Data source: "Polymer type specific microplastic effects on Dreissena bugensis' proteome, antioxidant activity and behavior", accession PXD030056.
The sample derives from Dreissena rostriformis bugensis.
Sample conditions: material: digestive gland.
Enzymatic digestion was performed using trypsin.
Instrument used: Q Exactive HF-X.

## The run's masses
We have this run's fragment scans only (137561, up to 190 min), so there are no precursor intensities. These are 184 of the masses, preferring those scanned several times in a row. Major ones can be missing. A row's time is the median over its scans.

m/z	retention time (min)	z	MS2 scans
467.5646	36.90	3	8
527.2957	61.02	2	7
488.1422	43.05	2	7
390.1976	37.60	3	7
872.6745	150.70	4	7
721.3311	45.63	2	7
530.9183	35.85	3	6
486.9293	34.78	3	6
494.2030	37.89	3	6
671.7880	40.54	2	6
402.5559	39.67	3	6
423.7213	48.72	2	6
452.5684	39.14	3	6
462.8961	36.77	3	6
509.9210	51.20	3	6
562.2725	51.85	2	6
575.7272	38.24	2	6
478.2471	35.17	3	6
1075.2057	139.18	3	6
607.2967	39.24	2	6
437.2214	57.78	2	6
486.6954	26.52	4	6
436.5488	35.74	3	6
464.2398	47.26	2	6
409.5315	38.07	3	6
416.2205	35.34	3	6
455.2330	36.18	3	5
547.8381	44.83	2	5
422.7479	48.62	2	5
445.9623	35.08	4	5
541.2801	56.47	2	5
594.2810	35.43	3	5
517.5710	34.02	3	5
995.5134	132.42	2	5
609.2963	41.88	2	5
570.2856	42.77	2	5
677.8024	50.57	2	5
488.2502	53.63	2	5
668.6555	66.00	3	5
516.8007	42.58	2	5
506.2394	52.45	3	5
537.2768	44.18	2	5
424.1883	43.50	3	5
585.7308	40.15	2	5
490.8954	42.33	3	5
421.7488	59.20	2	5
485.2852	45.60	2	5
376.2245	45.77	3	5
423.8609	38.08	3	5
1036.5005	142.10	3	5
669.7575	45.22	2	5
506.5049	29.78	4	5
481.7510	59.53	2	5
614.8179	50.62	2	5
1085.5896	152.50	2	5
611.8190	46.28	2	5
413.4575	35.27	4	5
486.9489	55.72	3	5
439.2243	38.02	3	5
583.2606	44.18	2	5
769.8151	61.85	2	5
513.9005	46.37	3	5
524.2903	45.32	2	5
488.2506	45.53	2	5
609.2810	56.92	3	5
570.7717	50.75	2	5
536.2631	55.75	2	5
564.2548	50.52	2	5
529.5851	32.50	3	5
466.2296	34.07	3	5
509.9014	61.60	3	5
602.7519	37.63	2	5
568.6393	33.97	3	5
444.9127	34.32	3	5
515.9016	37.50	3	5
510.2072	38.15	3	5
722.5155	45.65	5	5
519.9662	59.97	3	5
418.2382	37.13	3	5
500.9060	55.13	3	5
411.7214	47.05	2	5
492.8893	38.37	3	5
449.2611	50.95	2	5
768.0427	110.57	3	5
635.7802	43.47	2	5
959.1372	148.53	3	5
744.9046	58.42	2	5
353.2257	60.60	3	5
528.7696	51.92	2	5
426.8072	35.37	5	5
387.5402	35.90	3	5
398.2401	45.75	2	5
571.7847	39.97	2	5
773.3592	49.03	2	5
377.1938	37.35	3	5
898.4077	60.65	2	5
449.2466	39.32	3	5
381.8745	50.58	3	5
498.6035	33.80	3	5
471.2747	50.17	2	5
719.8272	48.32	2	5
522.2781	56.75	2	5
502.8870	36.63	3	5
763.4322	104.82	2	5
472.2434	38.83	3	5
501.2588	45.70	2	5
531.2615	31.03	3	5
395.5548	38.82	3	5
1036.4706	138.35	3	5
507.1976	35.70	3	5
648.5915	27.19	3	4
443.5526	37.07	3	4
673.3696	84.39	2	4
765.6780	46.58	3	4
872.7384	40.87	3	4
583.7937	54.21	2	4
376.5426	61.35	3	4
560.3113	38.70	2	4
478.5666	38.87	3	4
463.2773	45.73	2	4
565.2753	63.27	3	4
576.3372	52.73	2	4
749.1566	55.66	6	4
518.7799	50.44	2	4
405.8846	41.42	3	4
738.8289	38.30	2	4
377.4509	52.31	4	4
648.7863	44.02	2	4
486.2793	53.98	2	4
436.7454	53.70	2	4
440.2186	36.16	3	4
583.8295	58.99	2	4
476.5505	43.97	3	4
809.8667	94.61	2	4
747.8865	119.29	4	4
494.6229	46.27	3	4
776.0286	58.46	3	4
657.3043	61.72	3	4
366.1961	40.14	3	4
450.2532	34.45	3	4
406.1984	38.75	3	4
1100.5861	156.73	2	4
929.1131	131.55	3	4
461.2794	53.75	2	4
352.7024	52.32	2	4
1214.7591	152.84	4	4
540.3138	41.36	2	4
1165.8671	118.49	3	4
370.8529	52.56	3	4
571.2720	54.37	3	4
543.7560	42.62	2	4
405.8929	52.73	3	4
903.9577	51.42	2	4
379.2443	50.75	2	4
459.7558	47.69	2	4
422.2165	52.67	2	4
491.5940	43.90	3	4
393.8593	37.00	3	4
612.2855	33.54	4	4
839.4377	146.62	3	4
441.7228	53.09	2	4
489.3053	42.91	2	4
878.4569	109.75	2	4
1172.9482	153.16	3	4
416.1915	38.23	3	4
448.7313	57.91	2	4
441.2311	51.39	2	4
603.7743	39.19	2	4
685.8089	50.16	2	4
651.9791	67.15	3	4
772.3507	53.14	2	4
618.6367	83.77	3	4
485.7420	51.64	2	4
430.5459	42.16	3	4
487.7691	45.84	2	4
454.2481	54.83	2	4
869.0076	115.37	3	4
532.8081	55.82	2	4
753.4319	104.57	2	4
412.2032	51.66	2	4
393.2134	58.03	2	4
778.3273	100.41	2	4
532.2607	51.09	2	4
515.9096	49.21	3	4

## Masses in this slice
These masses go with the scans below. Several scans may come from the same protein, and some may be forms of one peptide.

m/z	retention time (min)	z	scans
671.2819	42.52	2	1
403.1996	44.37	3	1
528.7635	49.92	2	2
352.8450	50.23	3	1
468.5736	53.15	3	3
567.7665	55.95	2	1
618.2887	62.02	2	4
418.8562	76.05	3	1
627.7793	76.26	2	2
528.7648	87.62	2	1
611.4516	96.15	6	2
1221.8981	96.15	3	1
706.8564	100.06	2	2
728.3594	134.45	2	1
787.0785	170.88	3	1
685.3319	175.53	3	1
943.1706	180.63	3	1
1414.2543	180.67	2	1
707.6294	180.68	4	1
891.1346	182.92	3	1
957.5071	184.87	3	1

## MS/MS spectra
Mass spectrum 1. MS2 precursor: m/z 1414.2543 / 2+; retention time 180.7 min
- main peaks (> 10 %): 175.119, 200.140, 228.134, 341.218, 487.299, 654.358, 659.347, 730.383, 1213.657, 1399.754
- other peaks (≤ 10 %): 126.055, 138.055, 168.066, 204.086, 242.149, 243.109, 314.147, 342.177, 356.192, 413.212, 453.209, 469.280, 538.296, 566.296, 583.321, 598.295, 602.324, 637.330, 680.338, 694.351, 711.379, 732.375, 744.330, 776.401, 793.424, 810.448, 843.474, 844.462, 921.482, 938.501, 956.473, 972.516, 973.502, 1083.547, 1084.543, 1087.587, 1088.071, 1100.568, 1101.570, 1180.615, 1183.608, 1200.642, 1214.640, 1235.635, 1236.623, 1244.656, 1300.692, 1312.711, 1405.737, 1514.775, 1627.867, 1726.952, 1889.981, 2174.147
Peptide matches:
1) NIIQNAGVQYVLDSVIQELAGDPSKR, firm
Source protein: alpha-mannosidase (DPMN_035724, A0A9D4M9P2, Dreissena polymorpha)
Interpreted peaks:
175.119 → y1
200.140 → a2
228.134 → b2
242.149 → internal-IQ
243.109 → internal-QN
314.147 → internal-QNA
341.218 → b3
342.177 → internal-NAGV
356.192 → internal-IQN
469.280 → b4
487.299 → y4
566.296 → b5-NH3
583.321 → b5
602.324 → y5
637.330 → b6-NH3
654.358 → b6
659.347 → y6
694.351 → b7-NH3
711.379 → b7
730.383 → y7
793.424 → b8-NH3
810.448 → b8
843.474 → y8
921.482 → b9-NH3
938.501 → b9
972.516 → y9
1083.547 → b10-H2O
1084.543 → b10-NH3
1087.587 → y20^2+
1100.568 → y10
1101.570 → b10
1183.608 → b11-NH3
1200.642 → b11
1213.657 → y11
1235.635 → y23-NH3^2+
1300.692 → y24^2+
1312.711 → y12
1399.754 → y13
1405.737 → precursor-NH3^2+
1514.775 → y14
1627.867 → y15
1726.952 → y16
1889.981 → y17
2174.147 → y20

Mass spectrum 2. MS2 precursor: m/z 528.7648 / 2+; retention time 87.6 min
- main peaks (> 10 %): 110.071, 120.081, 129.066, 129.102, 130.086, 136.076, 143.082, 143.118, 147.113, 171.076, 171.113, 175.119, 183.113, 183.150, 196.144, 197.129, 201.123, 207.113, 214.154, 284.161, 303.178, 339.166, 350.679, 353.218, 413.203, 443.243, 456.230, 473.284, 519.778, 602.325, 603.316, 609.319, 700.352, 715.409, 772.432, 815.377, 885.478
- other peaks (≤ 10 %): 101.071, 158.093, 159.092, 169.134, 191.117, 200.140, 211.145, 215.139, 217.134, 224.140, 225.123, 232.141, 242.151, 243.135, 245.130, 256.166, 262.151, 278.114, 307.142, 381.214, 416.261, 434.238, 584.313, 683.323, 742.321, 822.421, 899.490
Peptide matches:
1) QIDPFGHSR, firm
Source protein: alpha-mannosidase (DPMN_035724, A0A9D4M9P2, Dreissena polymorpha)
Interpreted peaks:
101.071 → a1
110.071 → imm. H
120.081 → imm. F
158.093 → y1-NH3
175.119 → y1
214.154 → a2
224.140 → b2-H2O
225.123 → b2-NH3
242.151 → b2
262.151 → y2
339.166 → b3-H2O
350.679 → y6^2+
456.230 → y4
683.323 → y6-NH3
700.352 → y6
815.377 → y7

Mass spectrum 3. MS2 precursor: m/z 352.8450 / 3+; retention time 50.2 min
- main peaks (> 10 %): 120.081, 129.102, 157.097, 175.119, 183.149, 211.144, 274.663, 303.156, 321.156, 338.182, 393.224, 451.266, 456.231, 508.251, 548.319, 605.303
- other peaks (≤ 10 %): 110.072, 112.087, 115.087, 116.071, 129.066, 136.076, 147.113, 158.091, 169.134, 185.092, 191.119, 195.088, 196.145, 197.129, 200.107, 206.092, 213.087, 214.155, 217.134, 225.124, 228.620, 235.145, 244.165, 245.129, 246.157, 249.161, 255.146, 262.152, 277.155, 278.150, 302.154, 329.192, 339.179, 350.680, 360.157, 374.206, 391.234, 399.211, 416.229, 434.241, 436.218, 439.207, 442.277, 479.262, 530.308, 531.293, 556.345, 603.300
The same neutral mass as scan 2, at another charge, but 37 min earlier. Shared peaks include scan 2's y1, y2, y4 and y6^2+.
Peptide matches:
1) QIDPFGHSR, good
Source protein: alpha-mannosidase (DPMN_035724, A0A9D4M9P2, Dreissena polymorpha)
Interpreted peaks:
110.072 → imm. H
112.087 → imm. R-NH3
120.081 → imm. F
158.091 → y1-NH3
175.119 → y1
200.107 → y3^2+
214.155 → a2
225.124 → b2-NH3
228.620 → y4^2+
262.152 → y2
302.154 → y5^2+
350.680 → y6^2+
399.211 → y3
436.218 → b4-H2O
439.207 → y4-NH3
456.231 → y4
603.300 → y5

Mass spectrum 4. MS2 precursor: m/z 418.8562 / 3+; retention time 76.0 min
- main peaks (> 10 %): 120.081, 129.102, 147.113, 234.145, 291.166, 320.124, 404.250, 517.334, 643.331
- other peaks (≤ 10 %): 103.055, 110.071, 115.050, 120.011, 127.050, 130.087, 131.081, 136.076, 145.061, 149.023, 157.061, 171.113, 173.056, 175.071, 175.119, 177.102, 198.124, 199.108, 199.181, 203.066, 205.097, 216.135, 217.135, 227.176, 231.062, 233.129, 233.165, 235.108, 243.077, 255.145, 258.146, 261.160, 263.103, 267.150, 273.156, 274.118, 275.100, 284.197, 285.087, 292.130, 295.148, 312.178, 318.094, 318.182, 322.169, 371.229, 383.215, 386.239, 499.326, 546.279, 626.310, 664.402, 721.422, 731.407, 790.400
Peptide matches:
1) SDDFFPYAHR, firm
Source protein: a variant or close relative of alpha-mannosidase (DPMN_035724, A0A9D4M9P2, Dreissena polymorpha)
Interpreted peaks:
110.071 → imm. H
120.081 → imm. F
136.076 → imm. Y
175.071 → a2
175.119 → y1
203.066 → b2
295.148 → y2-NH3
312.178 → y2
318.094 → b3
322.169 → y5^2+
383.215 → y3
546.279 → y4
626.310 → y5-NH3
643.331 → y5
790.400 → y6

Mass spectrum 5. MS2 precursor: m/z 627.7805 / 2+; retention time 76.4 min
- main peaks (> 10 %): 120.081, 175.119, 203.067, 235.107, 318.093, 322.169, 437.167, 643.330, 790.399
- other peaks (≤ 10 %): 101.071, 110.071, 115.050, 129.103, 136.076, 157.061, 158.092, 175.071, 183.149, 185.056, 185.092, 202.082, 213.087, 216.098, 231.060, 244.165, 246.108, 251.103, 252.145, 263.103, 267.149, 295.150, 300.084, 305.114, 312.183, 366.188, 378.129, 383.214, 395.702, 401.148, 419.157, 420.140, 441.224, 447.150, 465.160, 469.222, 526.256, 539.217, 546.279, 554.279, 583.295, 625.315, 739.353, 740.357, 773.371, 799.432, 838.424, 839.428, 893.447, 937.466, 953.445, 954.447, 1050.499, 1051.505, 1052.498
Same neutral mass as scan 4, in a different charge state and at about the same time. The peaks in common include that scan's b2, b3, y1, y3, y4, y5, y5^2+ and y6.
Peptide matches:
1) SDDFFPYAHR, firm
Source protein: a variant or close relative of alpha-mannosidase (DPMN_035724, A0A9D4M9P2, Dreissena polymorpha)
Interpreted peaks:
110.071 → imm. H
120.081 → imm. F
136.076 → imm. Y
158.092 → y1-NH3
175.071 → a2
175.119 → y1
185.056 → b2-H2O
203.067 → b2
231.060 → internal-DD
235.107 → internal-YA
263.103 → internal-DF
295.150 → y2-NH3
300.084 → b3-H2O
318.093 → b3
322.169 → y5^2+
366.188 → y3-NH3
378.129 → internal-DDF
383.214 → y3
395.702 → y6^2+
437.167 → a4
447.150 → b4-H2O
465.160 → b4
469.222 → internal-PYAH
546.279 → y4
643.330 → y5
773.371 → y6-NH3
790.399 → y6
937.466 → y7
1052.498 → y8
Probably mixed in: SNPDVNAFMTR (2+, m/z 626.29): b2 202.082, y4 554.279, y5 625.315, y6 739.353, y7 838.424, y8 953.445, y9 1050.499

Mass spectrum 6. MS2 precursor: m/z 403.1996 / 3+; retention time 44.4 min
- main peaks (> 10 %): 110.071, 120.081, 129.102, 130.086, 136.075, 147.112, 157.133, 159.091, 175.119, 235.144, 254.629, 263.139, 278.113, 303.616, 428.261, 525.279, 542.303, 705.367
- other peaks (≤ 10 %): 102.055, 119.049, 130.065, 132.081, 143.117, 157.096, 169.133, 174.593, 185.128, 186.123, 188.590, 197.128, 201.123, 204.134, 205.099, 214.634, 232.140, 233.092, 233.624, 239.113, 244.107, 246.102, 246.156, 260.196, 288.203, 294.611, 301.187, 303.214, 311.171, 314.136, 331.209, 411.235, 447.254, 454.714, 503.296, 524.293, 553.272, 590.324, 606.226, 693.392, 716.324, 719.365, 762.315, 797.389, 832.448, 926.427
Peptide matches:
1) HTHDDVGWLK, firm
Source protein: alpha-mannosidase (DPMN_035724, A0A9D4M9P2, Dreissena polymorpha)
Interpreted peaks:
110.071 → imm. H
129.102 → y1-H2O
130.086 → y1-NH3
147.112 → y1
159.091 → imm. W
188.590 → b3^2+
239.113 → b2
246.102 → b4^2+
260.196 → y2
294.611 → b5-H2O^2+
303.616 → b5^2+
503.296 → y4
606.226 → b5
762.315 → b7

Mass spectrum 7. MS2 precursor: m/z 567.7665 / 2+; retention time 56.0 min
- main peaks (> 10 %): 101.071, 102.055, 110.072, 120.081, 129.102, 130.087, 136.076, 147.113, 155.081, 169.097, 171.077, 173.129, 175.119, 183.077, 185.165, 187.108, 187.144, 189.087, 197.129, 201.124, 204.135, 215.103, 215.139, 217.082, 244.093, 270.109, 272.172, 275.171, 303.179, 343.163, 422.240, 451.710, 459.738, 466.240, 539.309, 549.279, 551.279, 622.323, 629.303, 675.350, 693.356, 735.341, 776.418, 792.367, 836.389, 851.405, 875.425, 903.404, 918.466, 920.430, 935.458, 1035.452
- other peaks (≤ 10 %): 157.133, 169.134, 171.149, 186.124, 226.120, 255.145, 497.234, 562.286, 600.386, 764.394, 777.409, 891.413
Peptide matches:
1) VDQYYYGAR, firm
Source protein: alpha-mannosidase (DPMN_035724, A0A9D4M9P2, Dreissena polymorpha)
Interpreted peaks:
101.071 → imm. Q
136.076 → imm. Y
175.119 → y1
187.108 → a2
215.103 → b2
303.179 → y3
343.163 → b3
466.240 → y4
629.303 → y5
792.367 → y6
903.404 → y7-NH3
920.430 → y7
1035.452 → y8

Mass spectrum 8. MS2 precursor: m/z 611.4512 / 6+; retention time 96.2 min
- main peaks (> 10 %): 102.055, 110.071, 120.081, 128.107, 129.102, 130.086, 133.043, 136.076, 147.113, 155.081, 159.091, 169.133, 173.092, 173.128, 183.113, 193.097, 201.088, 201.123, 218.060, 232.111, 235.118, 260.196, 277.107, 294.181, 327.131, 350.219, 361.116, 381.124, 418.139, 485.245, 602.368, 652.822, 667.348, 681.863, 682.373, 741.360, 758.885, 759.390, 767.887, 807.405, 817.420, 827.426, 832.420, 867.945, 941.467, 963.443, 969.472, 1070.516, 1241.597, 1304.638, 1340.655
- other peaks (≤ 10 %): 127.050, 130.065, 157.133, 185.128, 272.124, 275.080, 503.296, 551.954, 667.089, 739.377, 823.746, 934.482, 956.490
Relative to scan 6, this peptide measures about 2456.09 Da heavier. Shared peaks include scan 6's y1, y2 and y4.
Peptide matches:
1) AEC[Carbamidomethyl]GYGSC[Carbamidomethyl]NPVKDDMINVHLVPHTHDDVGWLK, good
Source protein: alpha-mannosidase (DPMN_035724, A0A9D4M9P2, Dreissena polymorpha)
Interpreted peaks:
102.055 → imm. E
110.071 → imm. H
129.102 → y1-H2O
130.086 → y1-NH3
133.043 → imm. C(cam)
136.076 → imm. Y
147.113 → y1
159.091 → imm. W
173.092 → a2
201.088 → b2
260.196 → y2
272.124 → internal-DVG
350.219 → internal-VHL
361.116 → b3
381.124 → internal-C[Carbamidomethyl]GY
418.139 → b4
485.245 → y8^2+
503.296 → y4
551.954 → y14^3+
602.368 → y5
652.822 → y11^2+
823.746 → y21^3+
827.426 → y14^2+
832.420 → y7
867.945 → y15-H2O^2+
969.472 → y8
1070.516 → y9
1304.638 → y11

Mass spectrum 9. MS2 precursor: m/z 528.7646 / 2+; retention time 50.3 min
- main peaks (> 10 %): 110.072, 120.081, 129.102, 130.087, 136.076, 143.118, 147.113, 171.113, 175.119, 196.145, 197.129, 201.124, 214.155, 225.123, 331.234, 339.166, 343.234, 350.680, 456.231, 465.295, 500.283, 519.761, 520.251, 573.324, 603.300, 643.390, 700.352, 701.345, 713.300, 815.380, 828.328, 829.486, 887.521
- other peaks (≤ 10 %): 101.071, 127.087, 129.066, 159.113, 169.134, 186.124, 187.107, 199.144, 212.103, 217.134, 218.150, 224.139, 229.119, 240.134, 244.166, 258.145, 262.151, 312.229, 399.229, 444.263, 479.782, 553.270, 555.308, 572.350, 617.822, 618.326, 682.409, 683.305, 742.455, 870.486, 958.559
Same precursor as scan 2, but 37 min earlier. Shared peaks include that scan's y1, y2, y4, y6, y6^2+ and y7.
Peptide matches:
1) QIDPFGHSR, firm
Source protein: alpha-mannosidase (DPMN_035724, A0A9D4M9P2, Dreissena polymorpha)
Interpreted peaks:
101.071 → a1
110.072 → imm. H
120.081 → imm. F
175.119 → y1
214.155 → a2
224.139 → b2-H2O
225.123 → b2-NH3
262.151 → y2
339.166 → b3-H2O
350.680 → y6^2+
456.231 → y4
519.761 → precursor-H2O^2+
520.251 → precursor-NH3^2+
603.300 → y5
700.352 → y6
815.380 → y7

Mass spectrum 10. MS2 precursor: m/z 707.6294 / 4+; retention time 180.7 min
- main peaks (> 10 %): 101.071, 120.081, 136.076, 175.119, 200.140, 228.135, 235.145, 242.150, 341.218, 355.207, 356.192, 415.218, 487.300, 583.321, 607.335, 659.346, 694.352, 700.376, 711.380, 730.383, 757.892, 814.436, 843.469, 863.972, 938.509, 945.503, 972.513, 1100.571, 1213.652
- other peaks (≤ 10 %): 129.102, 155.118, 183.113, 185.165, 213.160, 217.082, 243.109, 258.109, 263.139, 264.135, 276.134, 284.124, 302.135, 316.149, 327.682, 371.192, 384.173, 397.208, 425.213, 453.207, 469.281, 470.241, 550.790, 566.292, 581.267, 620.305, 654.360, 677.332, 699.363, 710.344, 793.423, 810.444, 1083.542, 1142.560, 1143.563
Same neutral mass as scan 1, at another charge and at about the same time. Recurring here: scan 1's y1, y4, y6, y7, y8, y9, y10 and y11.
Peptide matches:
1) NIIQNAGVQYVLDSVIQELAGDPSKR, firm
Source protein: alpha-mannosidase (DPMN_035724, A0A9D4M9P2, Dreissena polymorpha)
Interpreted peaks:
101.071 → imm. Q
136.076 → imm. Y
175.119 → y1
185.165 → internal-VL-CO
200.140 → a2
213.160 → internal-VL
228.135 → b2
235.145 → y4-H2O^2+
242.150 → internal-IQ
243.109 → internal-QN
258.109 → internal-QE
263.139 → internal-YV
284.124 → internal-DSV-H2O
302.135 → internal-DSV
316.149 → internal-LDS
341.218 → b3
356.192 → internal-IQN
371.192 → internal-IQE
415.218 → internal-VLDS
469.281 → b4
487.300 → y4
550.790 → y10^2+
566.292 → b5-NH3
583.321 → b5
607.335 → y11^2+
654.360 → b6
659.346 → y6
694.352 → b7-NH3
700.376 → y13^2+
711.380 → b7
730.383 → y7
757.892 → y14^2+
793.423 → b8-NH3
810.444 → b8
814.436 → y15^2+
843.469 → y8
863.972 → y16^2+
938.509 → b9
945.503 → y17^2+
972.513 → y9
1100.571 → y10
1213.652 → y11
Probably mixed in: FQSSAVM[Oxidation]ALQEASEAYLVGLFEDTNLC[Carbamidomethyl]AIHAK (5+, m/z 706.75): b2 276.134, y3 355.207, b6 620.305, y6 699.363, y10 1142.560

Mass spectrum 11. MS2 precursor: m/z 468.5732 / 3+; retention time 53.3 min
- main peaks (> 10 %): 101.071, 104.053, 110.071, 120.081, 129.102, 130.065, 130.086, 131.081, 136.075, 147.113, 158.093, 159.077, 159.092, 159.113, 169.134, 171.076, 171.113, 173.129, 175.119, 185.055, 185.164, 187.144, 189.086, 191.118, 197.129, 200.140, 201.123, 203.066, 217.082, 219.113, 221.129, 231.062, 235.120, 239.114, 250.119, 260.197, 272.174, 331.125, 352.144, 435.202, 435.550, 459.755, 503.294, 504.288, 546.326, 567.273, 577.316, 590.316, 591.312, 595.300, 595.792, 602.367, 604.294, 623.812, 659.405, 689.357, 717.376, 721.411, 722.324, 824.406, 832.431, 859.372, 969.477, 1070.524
Relative to scan 6, this peptide measures about 196.12 Da heavier. Recurring here: that scan's y1, y2 and y4.
Peptide matches:
1) VPHTHDDVGWLK, firm
Source protein: alpha-mannosidase (DPMN_035724, A0A9D4M9P2, Dreissena polymorpha)
Interpreted peaks:
110.071 → imm. H
129.102 → y1-H2O
130.086 → y1-NH3
147.113 → y1
159.092 → imm. W
169.134 → a2
197.129 → b2
260.197 → y2
435.550 → y11^3+
503.294 → y4
602.367 → y5
604.294 → y10^2+
969.477 → y8
1070.524 → y9

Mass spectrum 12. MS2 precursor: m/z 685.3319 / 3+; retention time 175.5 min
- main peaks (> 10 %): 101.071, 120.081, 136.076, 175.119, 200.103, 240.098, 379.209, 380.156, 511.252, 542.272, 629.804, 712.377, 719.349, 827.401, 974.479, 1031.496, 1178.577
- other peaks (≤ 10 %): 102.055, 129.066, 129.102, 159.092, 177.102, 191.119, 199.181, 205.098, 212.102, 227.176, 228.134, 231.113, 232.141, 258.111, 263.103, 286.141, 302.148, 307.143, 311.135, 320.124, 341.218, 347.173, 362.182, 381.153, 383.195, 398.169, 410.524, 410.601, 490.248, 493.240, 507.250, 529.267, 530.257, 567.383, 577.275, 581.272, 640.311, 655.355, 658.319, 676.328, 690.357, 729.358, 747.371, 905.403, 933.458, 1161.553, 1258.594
Peptide matches:
1) EQASLFAQFGFDGLYFGR picked at isotope +1, firm
Source protein: alpha-mannosidase (DPMN_035724, A0A9D4M9P2, Dreissena polymorpha)
Interpreted peaks:
101.071 → imm. Q
102.055 → a1
120.081 → imm. F
136.076 → imm. Y
175.119 → y1
177.102 → internal-FG-CO
200.103 → internal-QA
205.098 → internal-FG
232.141 → y2
240.098 → b2-H2O
258.111 → b2
263.103 → internal-FD
286.141 → internal-DGL
311.135 → b3-H2O
320.124 → internal-GFD
347.173 → internal-FAQ
362.182 → y3-NH3
379.209 → y3
398.169 → b4-H2O
507.250 → y9-H2O^2+
511.252 → b5-H2O
529.267 → b5
542.272 → y4
581.272 → y10-NH3^2+
655.355 → y5
658.319 → b6-H2O
676.328 → b6
712.377 → y6
729.358 → b7-H2O
747.371 → b7
827.401 → y7
974.479 → y8
1031.496 → y9
1161.553 → y10-NH3
1178.577 → y10

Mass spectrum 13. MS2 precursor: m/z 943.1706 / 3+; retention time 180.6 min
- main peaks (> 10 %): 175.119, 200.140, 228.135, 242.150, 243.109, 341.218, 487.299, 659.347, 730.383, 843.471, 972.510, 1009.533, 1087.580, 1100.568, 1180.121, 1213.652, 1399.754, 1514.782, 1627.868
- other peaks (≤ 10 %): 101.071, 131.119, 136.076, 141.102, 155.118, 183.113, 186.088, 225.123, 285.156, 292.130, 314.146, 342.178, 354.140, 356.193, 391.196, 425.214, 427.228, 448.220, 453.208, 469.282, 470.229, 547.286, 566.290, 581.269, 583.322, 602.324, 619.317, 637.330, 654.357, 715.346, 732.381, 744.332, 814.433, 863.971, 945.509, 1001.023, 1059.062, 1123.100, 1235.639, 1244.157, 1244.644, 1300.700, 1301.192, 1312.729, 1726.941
Same neutral mass as scan 10, in a different charge state and at about the same time. Recurring here: that scan's y7, y8, y9, y10, y11, y15^2+, y16^2+ and y17^2+.
Peptide matches:
1) NIIQNAGVQYVLDSVIQELAGDPSKR, firm
Source protein: alpha-mannosidase (DPMN_035724, A0A9D4M9P2, Dreissena polymorpha)
Interpreted peaks:
101.071 → imm. Q
136.076 → imm. Y
175.119 → y1
186.088 → internal-NA
200.140 → a2
228.135 → b2
242.150 → internal-IQ
243.109 → internal-QN
285.156 → internal-GVQ
292.130 → internal-QY
314.146 → internal-QNA
341.218 → b3
342.178 → internal-NAGV
356.193 → internal-IQN
391.196 → internal-VQY
427.228 → internal-IQNA
448.220 → internal-GVQY
469.282 → b4
487.299 → y4
566.290 → b5-NH3
583.322 → b5
602.324 → y5
637.330 → b6-NH3
654.357 → b6
659.347 → y6
730.383 → y7
814.433 → y15^2+
843.471 → y8
863.971 → y16^2+
945.509 → y17^2+
972.510 → y9
1001.023 → y18-NH3^2+
1009.533 → y18^2+
1059.062 → y19^2+
1087.580 → y20^2+
1100.568 → y10
1123.100 → y21^2+
1180.121 → y22^2+
1213.652 → y11
1235.639 → y23-NH3^2+
1244.157 → y23^2+
1300.700 → y24^2+
1301.192 → y24^2+ 13C
1312.729 → y12
1399.754 → y13
1514.782 → y14
1627.868 → y15
1726.941 → y16

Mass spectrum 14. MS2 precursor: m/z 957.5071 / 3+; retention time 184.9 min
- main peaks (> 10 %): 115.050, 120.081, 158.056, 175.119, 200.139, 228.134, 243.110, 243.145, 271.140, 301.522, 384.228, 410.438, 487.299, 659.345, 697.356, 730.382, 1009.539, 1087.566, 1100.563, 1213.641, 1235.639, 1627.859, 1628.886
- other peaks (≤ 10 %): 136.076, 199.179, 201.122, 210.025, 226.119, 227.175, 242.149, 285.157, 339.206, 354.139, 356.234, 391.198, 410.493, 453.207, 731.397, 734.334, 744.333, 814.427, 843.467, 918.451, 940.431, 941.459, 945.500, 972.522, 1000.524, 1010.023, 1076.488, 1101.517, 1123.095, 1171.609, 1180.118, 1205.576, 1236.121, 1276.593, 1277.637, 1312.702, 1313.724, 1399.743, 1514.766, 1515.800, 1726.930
Relative to scan 1, this peptide measures about 43.01 Da heavier. Shared peaks include scan 1's y10, y11, y12, y13, y14, y15, y16 and y20^2+. Shifted by that mass: scan 1's b2 to 271.140, b3 to 384.228, b6 to 697.356.
Peptide matches:
1) [Carbamyl]-NIIQNAGVQYVLDSVIQELAGDPSKR, good
Source protein: alpha-mannosidase (DPMN_035724, A0A9D4M9P2, Dreissena polymorpha)
Interpreted peaks:
136.076 → imm. Y
158.056 → b1
175.119 → y1
199.179 → internal-II-CO
200.139 → internal-VQ-CO
227.175 → internal-II
228.134 → internal-VQ
242.149 → internal-IQ
243.110 → internal-QN
243.145 → a2
271.140 → b2
285.157 → internal-GVQ
356.234 → a3
384.228 → b3
391.198 → internal-VQY
487.299 → y4
659.345 → y6
697.356 → b6
730.382 → y7
814.427 → y15^2+
843.467 → y8
945.500 → y17^2+
972.522 → y9
1000.524 → y18-H2O^2+
1009.539 → y18^2+
1087.566 → y20^2+
1100.563 → y10
1123.095 → y21^2+
1171.609 → y22-NH3^2+
1180.118 → y22^2+
1213.641 → y11
1235.639 → y23-NH3^2+
1312.702 → y12
1399.743 → y13
1514.766 → y14
1627.859 → y15
1726.930 → y16

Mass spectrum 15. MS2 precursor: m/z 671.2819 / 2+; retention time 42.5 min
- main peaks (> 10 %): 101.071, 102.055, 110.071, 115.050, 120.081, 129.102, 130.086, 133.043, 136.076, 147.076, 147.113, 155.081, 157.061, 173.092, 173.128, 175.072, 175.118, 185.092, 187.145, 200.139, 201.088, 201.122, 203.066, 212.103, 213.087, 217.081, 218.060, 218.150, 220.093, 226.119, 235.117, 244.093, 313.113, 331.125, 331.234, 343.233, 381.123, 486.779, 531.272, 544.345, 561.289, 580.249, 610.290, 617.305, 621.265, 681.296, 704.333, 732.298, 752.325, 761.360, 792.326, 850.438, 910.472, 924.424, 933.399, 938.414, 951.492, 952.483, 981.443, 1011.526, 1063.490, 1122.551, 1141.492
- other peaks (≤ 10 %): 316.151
Peptide matches:
1) AEC[Carbamidomethyl]GYGSC[Carbamidomethyl]NPVK, firm
Source protein: alpha-mannosidase (DPMN_035724, A0A9D4M9P2, Dreissena polymorpha)
Interpreted peaks:
102.055 → imm. E
129.102 → y1-H2O
130.086 → y1-NH3
133.043 → imm. C(cam)
136.076 → imm. Y
147.113 → y1
173.092 → a2
201.088 → b2
343.233 → y3
381.123 → internal-C[Carbamidomethyl]GY
617.305 → y5
704.333 → y6
761.360 → y7
924.424 → y8
981.443 → y9

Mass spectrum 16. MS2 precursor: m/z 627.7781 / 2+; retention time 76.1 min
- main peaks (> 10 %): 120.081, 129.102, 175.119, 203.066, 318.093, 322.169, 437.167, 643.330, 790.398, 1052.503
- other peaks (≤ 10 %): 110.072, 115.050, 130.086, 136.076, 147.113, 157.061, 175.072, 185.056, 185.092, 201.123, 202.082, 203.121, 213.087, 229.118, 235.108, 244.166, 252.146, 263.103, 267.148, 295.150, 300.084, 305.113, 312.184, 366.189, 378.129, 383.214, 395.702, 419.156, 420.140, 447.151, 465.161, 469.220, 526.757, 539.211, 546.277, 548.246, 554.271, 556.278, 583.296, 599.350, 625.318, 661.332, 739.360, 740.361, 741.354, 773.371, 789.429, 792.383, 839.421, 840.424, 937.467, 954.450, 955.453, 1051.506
Same precursor as scan 5 and at about the same time. Recurring here: scan 5's y3, y4, y5, y5^2+, y6, y6^2+, y7 and y8.
Peptide matches:
1) SDDFFPYAHR, firm
Source protein: a variant or close relative of alpha-mannosidase (DPMN_035724, A0A9D4M9P2, Dreissena polymorpha)
Interpreted peaks:
110.072 → imm. H
120.081 → imm. F
136.076 → imm. Y
175.072 → a2
175.119 → y1
185.056 → b2-H2O
203.066 → b2
235.108 → internal-YA
263.103 → internal-DF
295.150 → y2-NH3
300.084 → b3-H2O
318.093 → b3
322.169 → y5^2+
366.189 → y3-NH3
378.129 → internal-DDF
383.214 → y3
395.702 → y6^2+
437.167 → a4
447.151 → b4-H2O
465.161 → b4
469.220 → internal-PYAH
546.277 → y4
643.330 → y5
773.371 → y6-NH3
790.398 → y6
937.467 → y7
1052.503 → y8

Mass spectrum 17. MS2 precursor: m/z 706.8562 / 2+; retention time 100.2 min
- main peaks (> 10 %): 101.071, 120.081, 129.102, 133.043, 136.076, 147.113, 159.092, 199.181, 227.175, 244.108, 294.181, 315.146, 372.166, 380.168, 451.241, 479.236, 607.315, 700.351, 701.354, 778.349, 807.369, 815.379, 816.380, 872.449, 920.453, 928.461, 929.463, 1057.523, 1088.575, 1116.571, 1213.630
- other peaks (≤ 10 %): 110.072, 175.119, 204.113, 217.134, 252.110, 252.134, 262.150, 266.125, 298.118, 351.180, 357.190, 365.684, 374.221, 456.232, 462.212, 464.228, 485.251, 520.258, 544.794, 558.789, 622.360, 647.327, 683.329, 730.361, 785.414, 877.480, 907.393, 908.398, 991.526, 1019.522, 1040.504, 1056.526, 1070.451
Relative to scan 2, the neutral mass is about 356.18 Da heavier. The peaks in common include that scan's y1, y2, y4, y6 and y7.
Peptide matches:
1) IGWQIDPFGHSR, firm
Source protein: alpha-mannosidase (DPMN_035724, A0A9D4M9P2, Dreissena polymorpha)
Interpreted peaks:
101.071 → imm. Q
110.072 → imm. H
120.081 → imm. F
159.092 → imm. W
175.119 → y1
262.150 → y2
357.190 → b3
372.166 → internal-GWQ
456.232 → y4
485.251 → b4
683.329 → y6-NH3
700.351 → y6
815.379 → y7
928.461 → y8
1056.526 → y9

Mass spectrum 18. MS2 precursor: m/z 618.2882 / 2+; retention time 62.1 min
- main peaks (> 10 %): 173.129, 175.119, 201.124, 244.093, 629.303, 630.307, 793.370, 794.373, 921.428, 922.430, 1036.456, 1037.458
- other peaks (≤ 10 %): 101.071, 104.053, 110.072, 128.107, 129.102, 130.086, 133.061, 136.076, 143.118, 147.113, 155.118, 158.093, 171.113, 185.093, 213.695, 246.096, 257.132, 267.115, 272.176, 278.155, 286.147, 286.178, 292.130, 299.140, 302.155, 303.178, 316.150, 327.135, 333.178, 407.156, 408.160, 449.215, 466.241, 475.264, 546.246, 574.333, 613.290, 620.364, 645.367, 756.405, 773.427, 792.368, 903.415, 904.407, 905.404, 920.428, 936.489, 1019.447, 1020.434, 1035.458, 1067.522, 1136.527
Against scan 7, the neutral mass is about 101.04 Da heavier. Recurring here: that scan's y1, y3, y4, y5, y6, y7 and y8. Shifted by that mass: that scan's b2 to 316.150 (b3 here).
Peptide matches:
1) TVDQYYYGAR, firm
Source protein: alpha-mannosidase (DPMN_035724, A0A9D4M9P2, Dreissena polymorpha)
Interpreted peaks:
101.071 → imm. Q
136.076 → imm. Y
158.093 → y1-NH3
173.129 → a2
175.119 → y1
201.124 → b2
292.130 → internal-YGA
303.178 → y3
316.150 → b3
407.156 → internal-DQY
449.215 → y4-NH3
466.241 → y4
629.303 → y5
792.368 → y6
920.428 → y7
1035.458 → y8

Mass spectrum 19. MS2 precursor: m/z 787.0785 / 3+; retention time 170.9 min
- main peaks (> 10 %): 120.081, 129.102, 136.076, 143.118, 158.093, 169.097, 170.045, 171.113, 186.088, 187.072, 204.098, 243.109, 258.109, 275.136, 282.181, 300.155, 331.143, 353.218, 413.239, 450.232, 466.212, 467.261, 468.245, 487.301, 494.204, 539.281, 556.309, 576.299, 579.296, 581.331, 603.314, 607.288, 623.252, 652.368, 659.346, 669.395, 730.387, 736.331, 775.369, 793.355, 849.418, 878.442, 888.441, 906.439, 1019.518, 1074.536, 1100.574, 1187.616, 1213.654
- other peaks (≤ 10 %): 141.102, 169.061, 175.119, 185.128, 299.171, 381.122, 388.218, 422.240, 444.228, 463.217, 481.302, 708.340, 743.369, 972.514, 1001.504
Against scan 10, the neutral mass is about 468.27 Da lighter. Shared peaks include scan 10's y1, y4, y6, y7, y9, y10 and y11. Shifted by that mass: scan 10's b6 to 186.088 (b2 here), b7 to 243.109 (b3 here).
Peptide matches:
1) NAGVQYVLDSVIQELAGDPSKR, good
Source protein: alpha-mannosidase (DPMN_035724, A0A9D4M9P2, Dreissena polymorpha)
Interpreted peaks:
136.076 → imm. Y
158.093 → a2
169.061 → b2-NH3
175.119 → y1
186.088 → b2
243.109 → b3
413.239 → y8-H2O^2+
422.240 → y8^2+
487.301 → y4
659.346 → y6
730.387 → y7
972.514 → y9
1100.574 → y10
1213.654 → y11

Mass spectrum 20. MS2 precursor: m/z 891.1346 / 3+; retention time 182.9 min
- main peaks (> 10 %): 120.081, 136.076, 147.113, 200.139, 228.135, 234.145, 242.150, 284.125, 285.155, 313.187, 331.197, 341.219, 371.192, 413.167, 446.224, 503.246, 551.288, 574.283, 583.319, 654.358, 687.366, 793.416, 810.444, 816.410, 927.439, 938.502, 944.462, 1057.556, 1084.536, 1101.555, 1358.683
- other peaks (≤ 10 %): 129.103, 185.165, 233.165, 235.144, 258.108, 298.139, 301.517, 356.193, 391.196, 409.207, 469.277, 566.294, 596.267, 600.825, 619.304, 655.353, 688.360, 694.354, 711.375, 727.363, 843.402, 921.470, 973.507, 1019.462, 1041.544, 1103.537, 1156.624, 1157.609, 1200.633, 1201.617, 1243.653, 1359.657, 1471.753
Compared with scan 10, this peptide measures about 156.11 Da lighter. Shared peaks include that scan's b2, b3, b4, b5, b6, b7, b8 and b9. Moved by the same mass: that scan's y4 to 331.197 (y3 here), y6 to 503.246 (y5 here), y7 to 574.283 (y6 here), y8 to 687.366 (y7 here), y9 to 816.410 (y8 here).
Peptide matches:
1) NIIQNAGVQYVLDSVIQELAGDPSK, firm
Source protein: alpha-mannosidase (DPMN_035724, A0A9D4M9P2, Dreissena polymorpha)
Interpreted peaks:
129.103 → y1-H2O
136.076 → imm. Y
147.113 → y1
200.139 → a2
228.135 → b2
234.145 → y2
242.150 → internal-IQ
258.108 → internal-QE
285.155 → internal-GVQ
313.187 → y3-H2O
331.197 → y3
341.219 → b3
356.193 → internal-IQN
371.192 → internal-IQE
391.196 → internal-VQY
446.224 → y4
469.277 → b4
503.246 → y5
566.294 → b5-NH3
574.283 → y6
583.319 → b5
654.358 → b6
687.366 → y7
694.354 → b7-NH3
711.375 → b7
793.416 → b8-NH3
810.444 → b8
816.410 → y8
921.470 → b9-NH3
927.439 → y9-NH3
938.502 → b9
944.462 → y9
1057.556 → y10
1084.536 → b10-NH3
1101.555 → b10
1156.624 → y11
1200.633 → b11
1243.653 → y12
1358.683 → y13
1471.753 → y14

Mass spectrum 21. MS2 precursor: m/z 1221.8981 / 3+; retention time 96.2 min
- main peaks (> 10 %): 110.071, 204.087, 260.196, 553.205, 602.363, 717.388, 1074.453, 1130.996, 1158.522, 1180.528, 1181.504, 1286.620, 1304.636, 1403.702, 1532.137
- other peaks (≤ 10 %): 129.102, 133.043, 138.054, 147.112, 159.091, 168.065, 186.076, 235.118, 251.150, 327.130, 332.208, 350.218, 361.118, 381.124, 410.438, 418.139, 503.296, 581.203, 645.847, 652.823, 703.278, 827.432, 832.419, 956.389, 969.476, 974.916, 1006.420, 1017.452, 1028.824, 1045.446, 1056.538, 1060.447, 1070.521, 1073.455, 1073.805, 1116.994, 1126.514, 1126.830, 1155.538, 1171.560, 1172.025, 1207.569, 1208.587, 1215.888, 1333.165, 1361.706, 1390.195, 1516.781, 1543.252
The same neutral mass as scan 8, in a different charge state and at about the same time. The peaks in common include scan 8's y4, y5, y7, y8, y9, y11, y11^2+ and y14^2+.
Peptide matches:
1) AEC[Carbamidomethyl]GYGSC[Carbamidomethyl]NPVKDDMINVHLVPHTHDDVGWLK, firm
Source protein: alpha-mannosidase (DPMN_035724, A0A9D4M9P2, Dreissena polymorpha)
Interpreted peaks:
110.071 → imm. H
129.102 → y1-H2O
133.043 → imm. C(cam)
147.112 → y1
159.091 → imm. W
235.118 → internal-PH
251.150 → internal-HL
260.196 → y2
350.218 → internal-VHL
361.118 → b3
381.124 → internal-C[Carbamidomethyl]GY
418.139 → b4
503.296 → y4
553.205 → a5
581.203 → b5
602.363 → y5
652.823 → y11^2+
703.278 → internal-PHTHDD
717.388 → y6
827.432 → y14^2+
832.419 → y7
956.389 → b17^2+
969.476 → y8
1070.521 → y9
1074.453 → b19^2+
1130.996 → b20^2+
1172.025 → b21-NH3^2+
1180.528 → b21^2+
1207.569 → y10
1215.888 → precursor-H2O^3+
1286.620 → y11-H2O
1304.636 → y11
1333.165 → y23^2+
1390.195 → y24^2+
1403.702 → y12
1516.781 → y13

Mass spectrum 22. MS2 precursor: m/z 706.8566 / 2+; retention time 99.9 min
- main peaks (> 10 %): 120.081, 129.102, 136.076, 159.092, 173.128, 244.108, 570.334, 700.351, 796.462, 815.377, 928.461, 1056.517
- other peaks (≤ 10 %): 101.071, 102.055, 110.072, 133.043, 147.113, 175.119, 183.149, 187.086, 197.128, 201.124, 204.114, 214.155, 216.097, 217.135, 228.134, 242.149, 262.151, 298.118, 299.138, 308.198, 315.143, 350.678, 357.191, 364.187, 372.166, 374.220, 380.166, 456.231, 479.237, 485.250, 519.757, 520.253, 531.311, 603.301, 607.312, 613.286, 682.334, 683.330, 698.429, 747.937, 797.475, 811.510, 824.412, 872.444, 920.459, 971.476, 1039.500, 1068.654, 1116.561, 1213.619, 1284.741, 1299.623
Same precursor as scan 17 and at about the same time. Recurring here: that scan's b4, y1, y2, y4, y6, y7, y8 and y9.
Peptide matches:
1) IGWQIDPFGHSR, firm
Source protein: alpha-mannosidase (DPMN_035724, A0A9D4M9P2, Dreissena polymorpha)
Interpreted peaks:
101.071 → imm. Q
110.072 → imm. H
120.081 → imm. F
159.092 → imm. W
175.119 → y1
214.155 → internal-QI-CO
242.149 → internal-QI
244.108 → internal-GW
262.151 → y2
315.143 → internal-WQ
350.678 → y6^2+
357.191 → b3
372.166 → internal-GWQ
456.231 → y4
485.250 → b4
519.757 → y9-H2O^2+
520.253 → y9-NH3^2+
603.301 → y5
613.286 → y10-NH3^2+
682.334 → y6-H2O
683.330 → y6-NH3
700.351 → y6
815.377 → y7
928.461 → y8
1039.500 → y9-NH3
1056.517 → y9
1299.623 → y11

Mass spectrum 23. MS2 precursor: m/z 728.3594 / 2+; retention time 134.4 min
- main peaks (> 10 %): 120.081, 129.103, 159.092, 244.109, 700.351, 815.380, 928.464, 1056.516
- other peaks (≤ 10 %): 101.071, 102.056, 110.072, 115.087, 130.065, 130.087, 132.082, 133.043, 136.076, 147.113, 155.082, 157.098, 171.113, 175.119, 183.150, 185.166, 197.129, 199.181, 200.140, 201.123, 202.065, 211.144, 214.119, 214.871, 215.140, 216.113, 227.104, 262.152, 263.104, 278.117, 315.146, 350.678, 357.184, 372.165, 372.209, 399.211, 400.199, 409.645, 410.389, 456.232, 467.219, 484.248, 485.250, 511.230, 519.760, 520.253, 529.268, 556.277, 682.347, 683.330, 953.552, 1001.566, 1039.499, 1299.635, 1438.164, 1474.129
Compared with scan 22, this peptide measures about 43.01 Da heavier. Shared peaks include scan 22's y2, y4, y6, y6^2+, y7, y8, y9 and y11. Shifted by that mass: scan 22's b3 to 400.199.
Peptide matches:
1) [Carbamyl]-IGWQIDPFGHSR, good
Source protein: alpha-mannosidase (DPMN_035724, A0A9D4M9P2, Dreissena polymorpha)
Interpreted peaks:
101.071 → imm. Q
110.072 → imm. H
120.081 → imm. F
129.103 → a1
157.098 → b1
159.092 → imm. W
175.119 → y1
214.119 → b2
216.113 → internal-GW-CO
244.109 → internal-GW
262.152 → y2
315.146 → internal-WQ
350.678 → y6^2+
372.165 → internal-GWQ
399.211 → y3
400.199 → b3
456.232 → y4
485.250 → internal-GWQI
511.230 → b4-NH3
519.760 → y9-H2O^2+
520.253 → y9-NH3^2+
682.347 → y6-H2O
683.330 → y6-NH3
700.351 → y6
815.380 → y7
928.464 → y8
1039.499 → b9-H2O
1056.516 → y9
1299.635 → y11

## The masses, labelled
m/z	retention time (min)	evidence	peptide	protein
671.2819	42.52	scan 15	AEC[Carbamidomethyl]GYGSC[Carbamidomethyl]NPVK	alpha-mannosidase (A0A9D4M9P2)
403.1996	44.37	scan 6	HTHDDVGWLK	alpha-mannosidase (A0A9D4M9P2)
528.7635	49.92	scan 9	QIDPFGHSR	alpha-mannosidase (A0A9D4M9P2)
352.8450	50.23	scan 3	QIDPFGHSR	alpha-mannosidase (A0A9D4M9P2)
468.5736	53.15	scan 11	VPHTHDDVGWLK	alpha-mannosidase (A0A9D4M9P2)
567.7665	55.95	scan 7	VDQYYYGAR	alpha-mannosidase (A0A9D4M9P2)
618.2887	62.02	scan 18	TVDQYYYGAR	alpha-mannosidase (A0A9D4M9P2)
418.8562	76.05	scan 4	SDDFFPYAHR	a variant or close relative of alpha-mannosidase (A0A9D4M9P2)
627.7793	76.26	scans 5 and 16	SDDFFPYAHR	a variant or close relative of alpha-mannosidase (A0A9D4M9P2)
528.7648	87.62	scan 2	QIDPFGHSR	alpha-mannosidase (A0A9D4M9P2)
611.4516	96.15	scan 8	AEC[Carbamidomethyl]GYGSC[Carbamidomethyl]NPVKDDMINVHLVPHTHDDVGWLK	alpha-mannosidase (A0A9D4M9P2)
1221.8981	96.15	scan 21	AEC[Carbamidomethyl]GYGSC[Carbamidomethyl]NPVKDDMINVHLVPHTHDDVGWLK	alpha-mannosidase (A0A9D4M9P2)
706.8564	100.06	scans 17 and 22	IGWQIDPFGHSR	alpha-mannosidase (A0A9D4M9P2)
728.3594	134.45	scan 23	[Carbamyl]-IGWQIDPFGHSR	alpha-mannosidase (A0A9D4M9P2)
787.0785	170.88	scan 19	NAGVQYVLDSVIQELAGDPSKR	alpha-mannosidase (A0A9D4M9P2)
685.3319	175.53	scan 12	EQASLFAQFGFDGLYFGR picked at isotope +1	alpha-mannosidase (A0A9D4M9P2)
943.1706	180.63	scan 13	NIIQNAGVQYVLDSVIQELAGDPSKR	alpha-mannosidase (A0A9D4M9P2)
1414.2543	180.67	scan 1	NIIQNAGVQYVLDSVIQELAGDPSKR	alpha-mannosidase (A0A9D4M9P2)
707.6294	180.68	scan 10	NIIQNAGVQYVLDSVIQELAGDPSKR	alpha-mannosidase (A0A9D4M9P2)
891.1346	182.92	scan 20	NIIQNAGVQYVLDSVIQELAGDPSK	alpha-mannosidase (A0A9D4M9P2)
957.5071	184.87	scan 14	[Carbamyl]-NIIQNAGVQYVLDSVIQELAGDPSKR	alpha-mannosidase (A0A9D4M9P2)

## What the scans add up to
- Scans 1, 2, 3, 4, 5, 6, 7, 8, 9, 10, 11, 12, 13, 14, 15, 16, 17, 18, 19, 20, 21, 22 and 23: 13 peptides of alpha-mannosidase (DPMN_035724, A0A9D4M9P2, Dreissena polymorpha) or of its close relatives.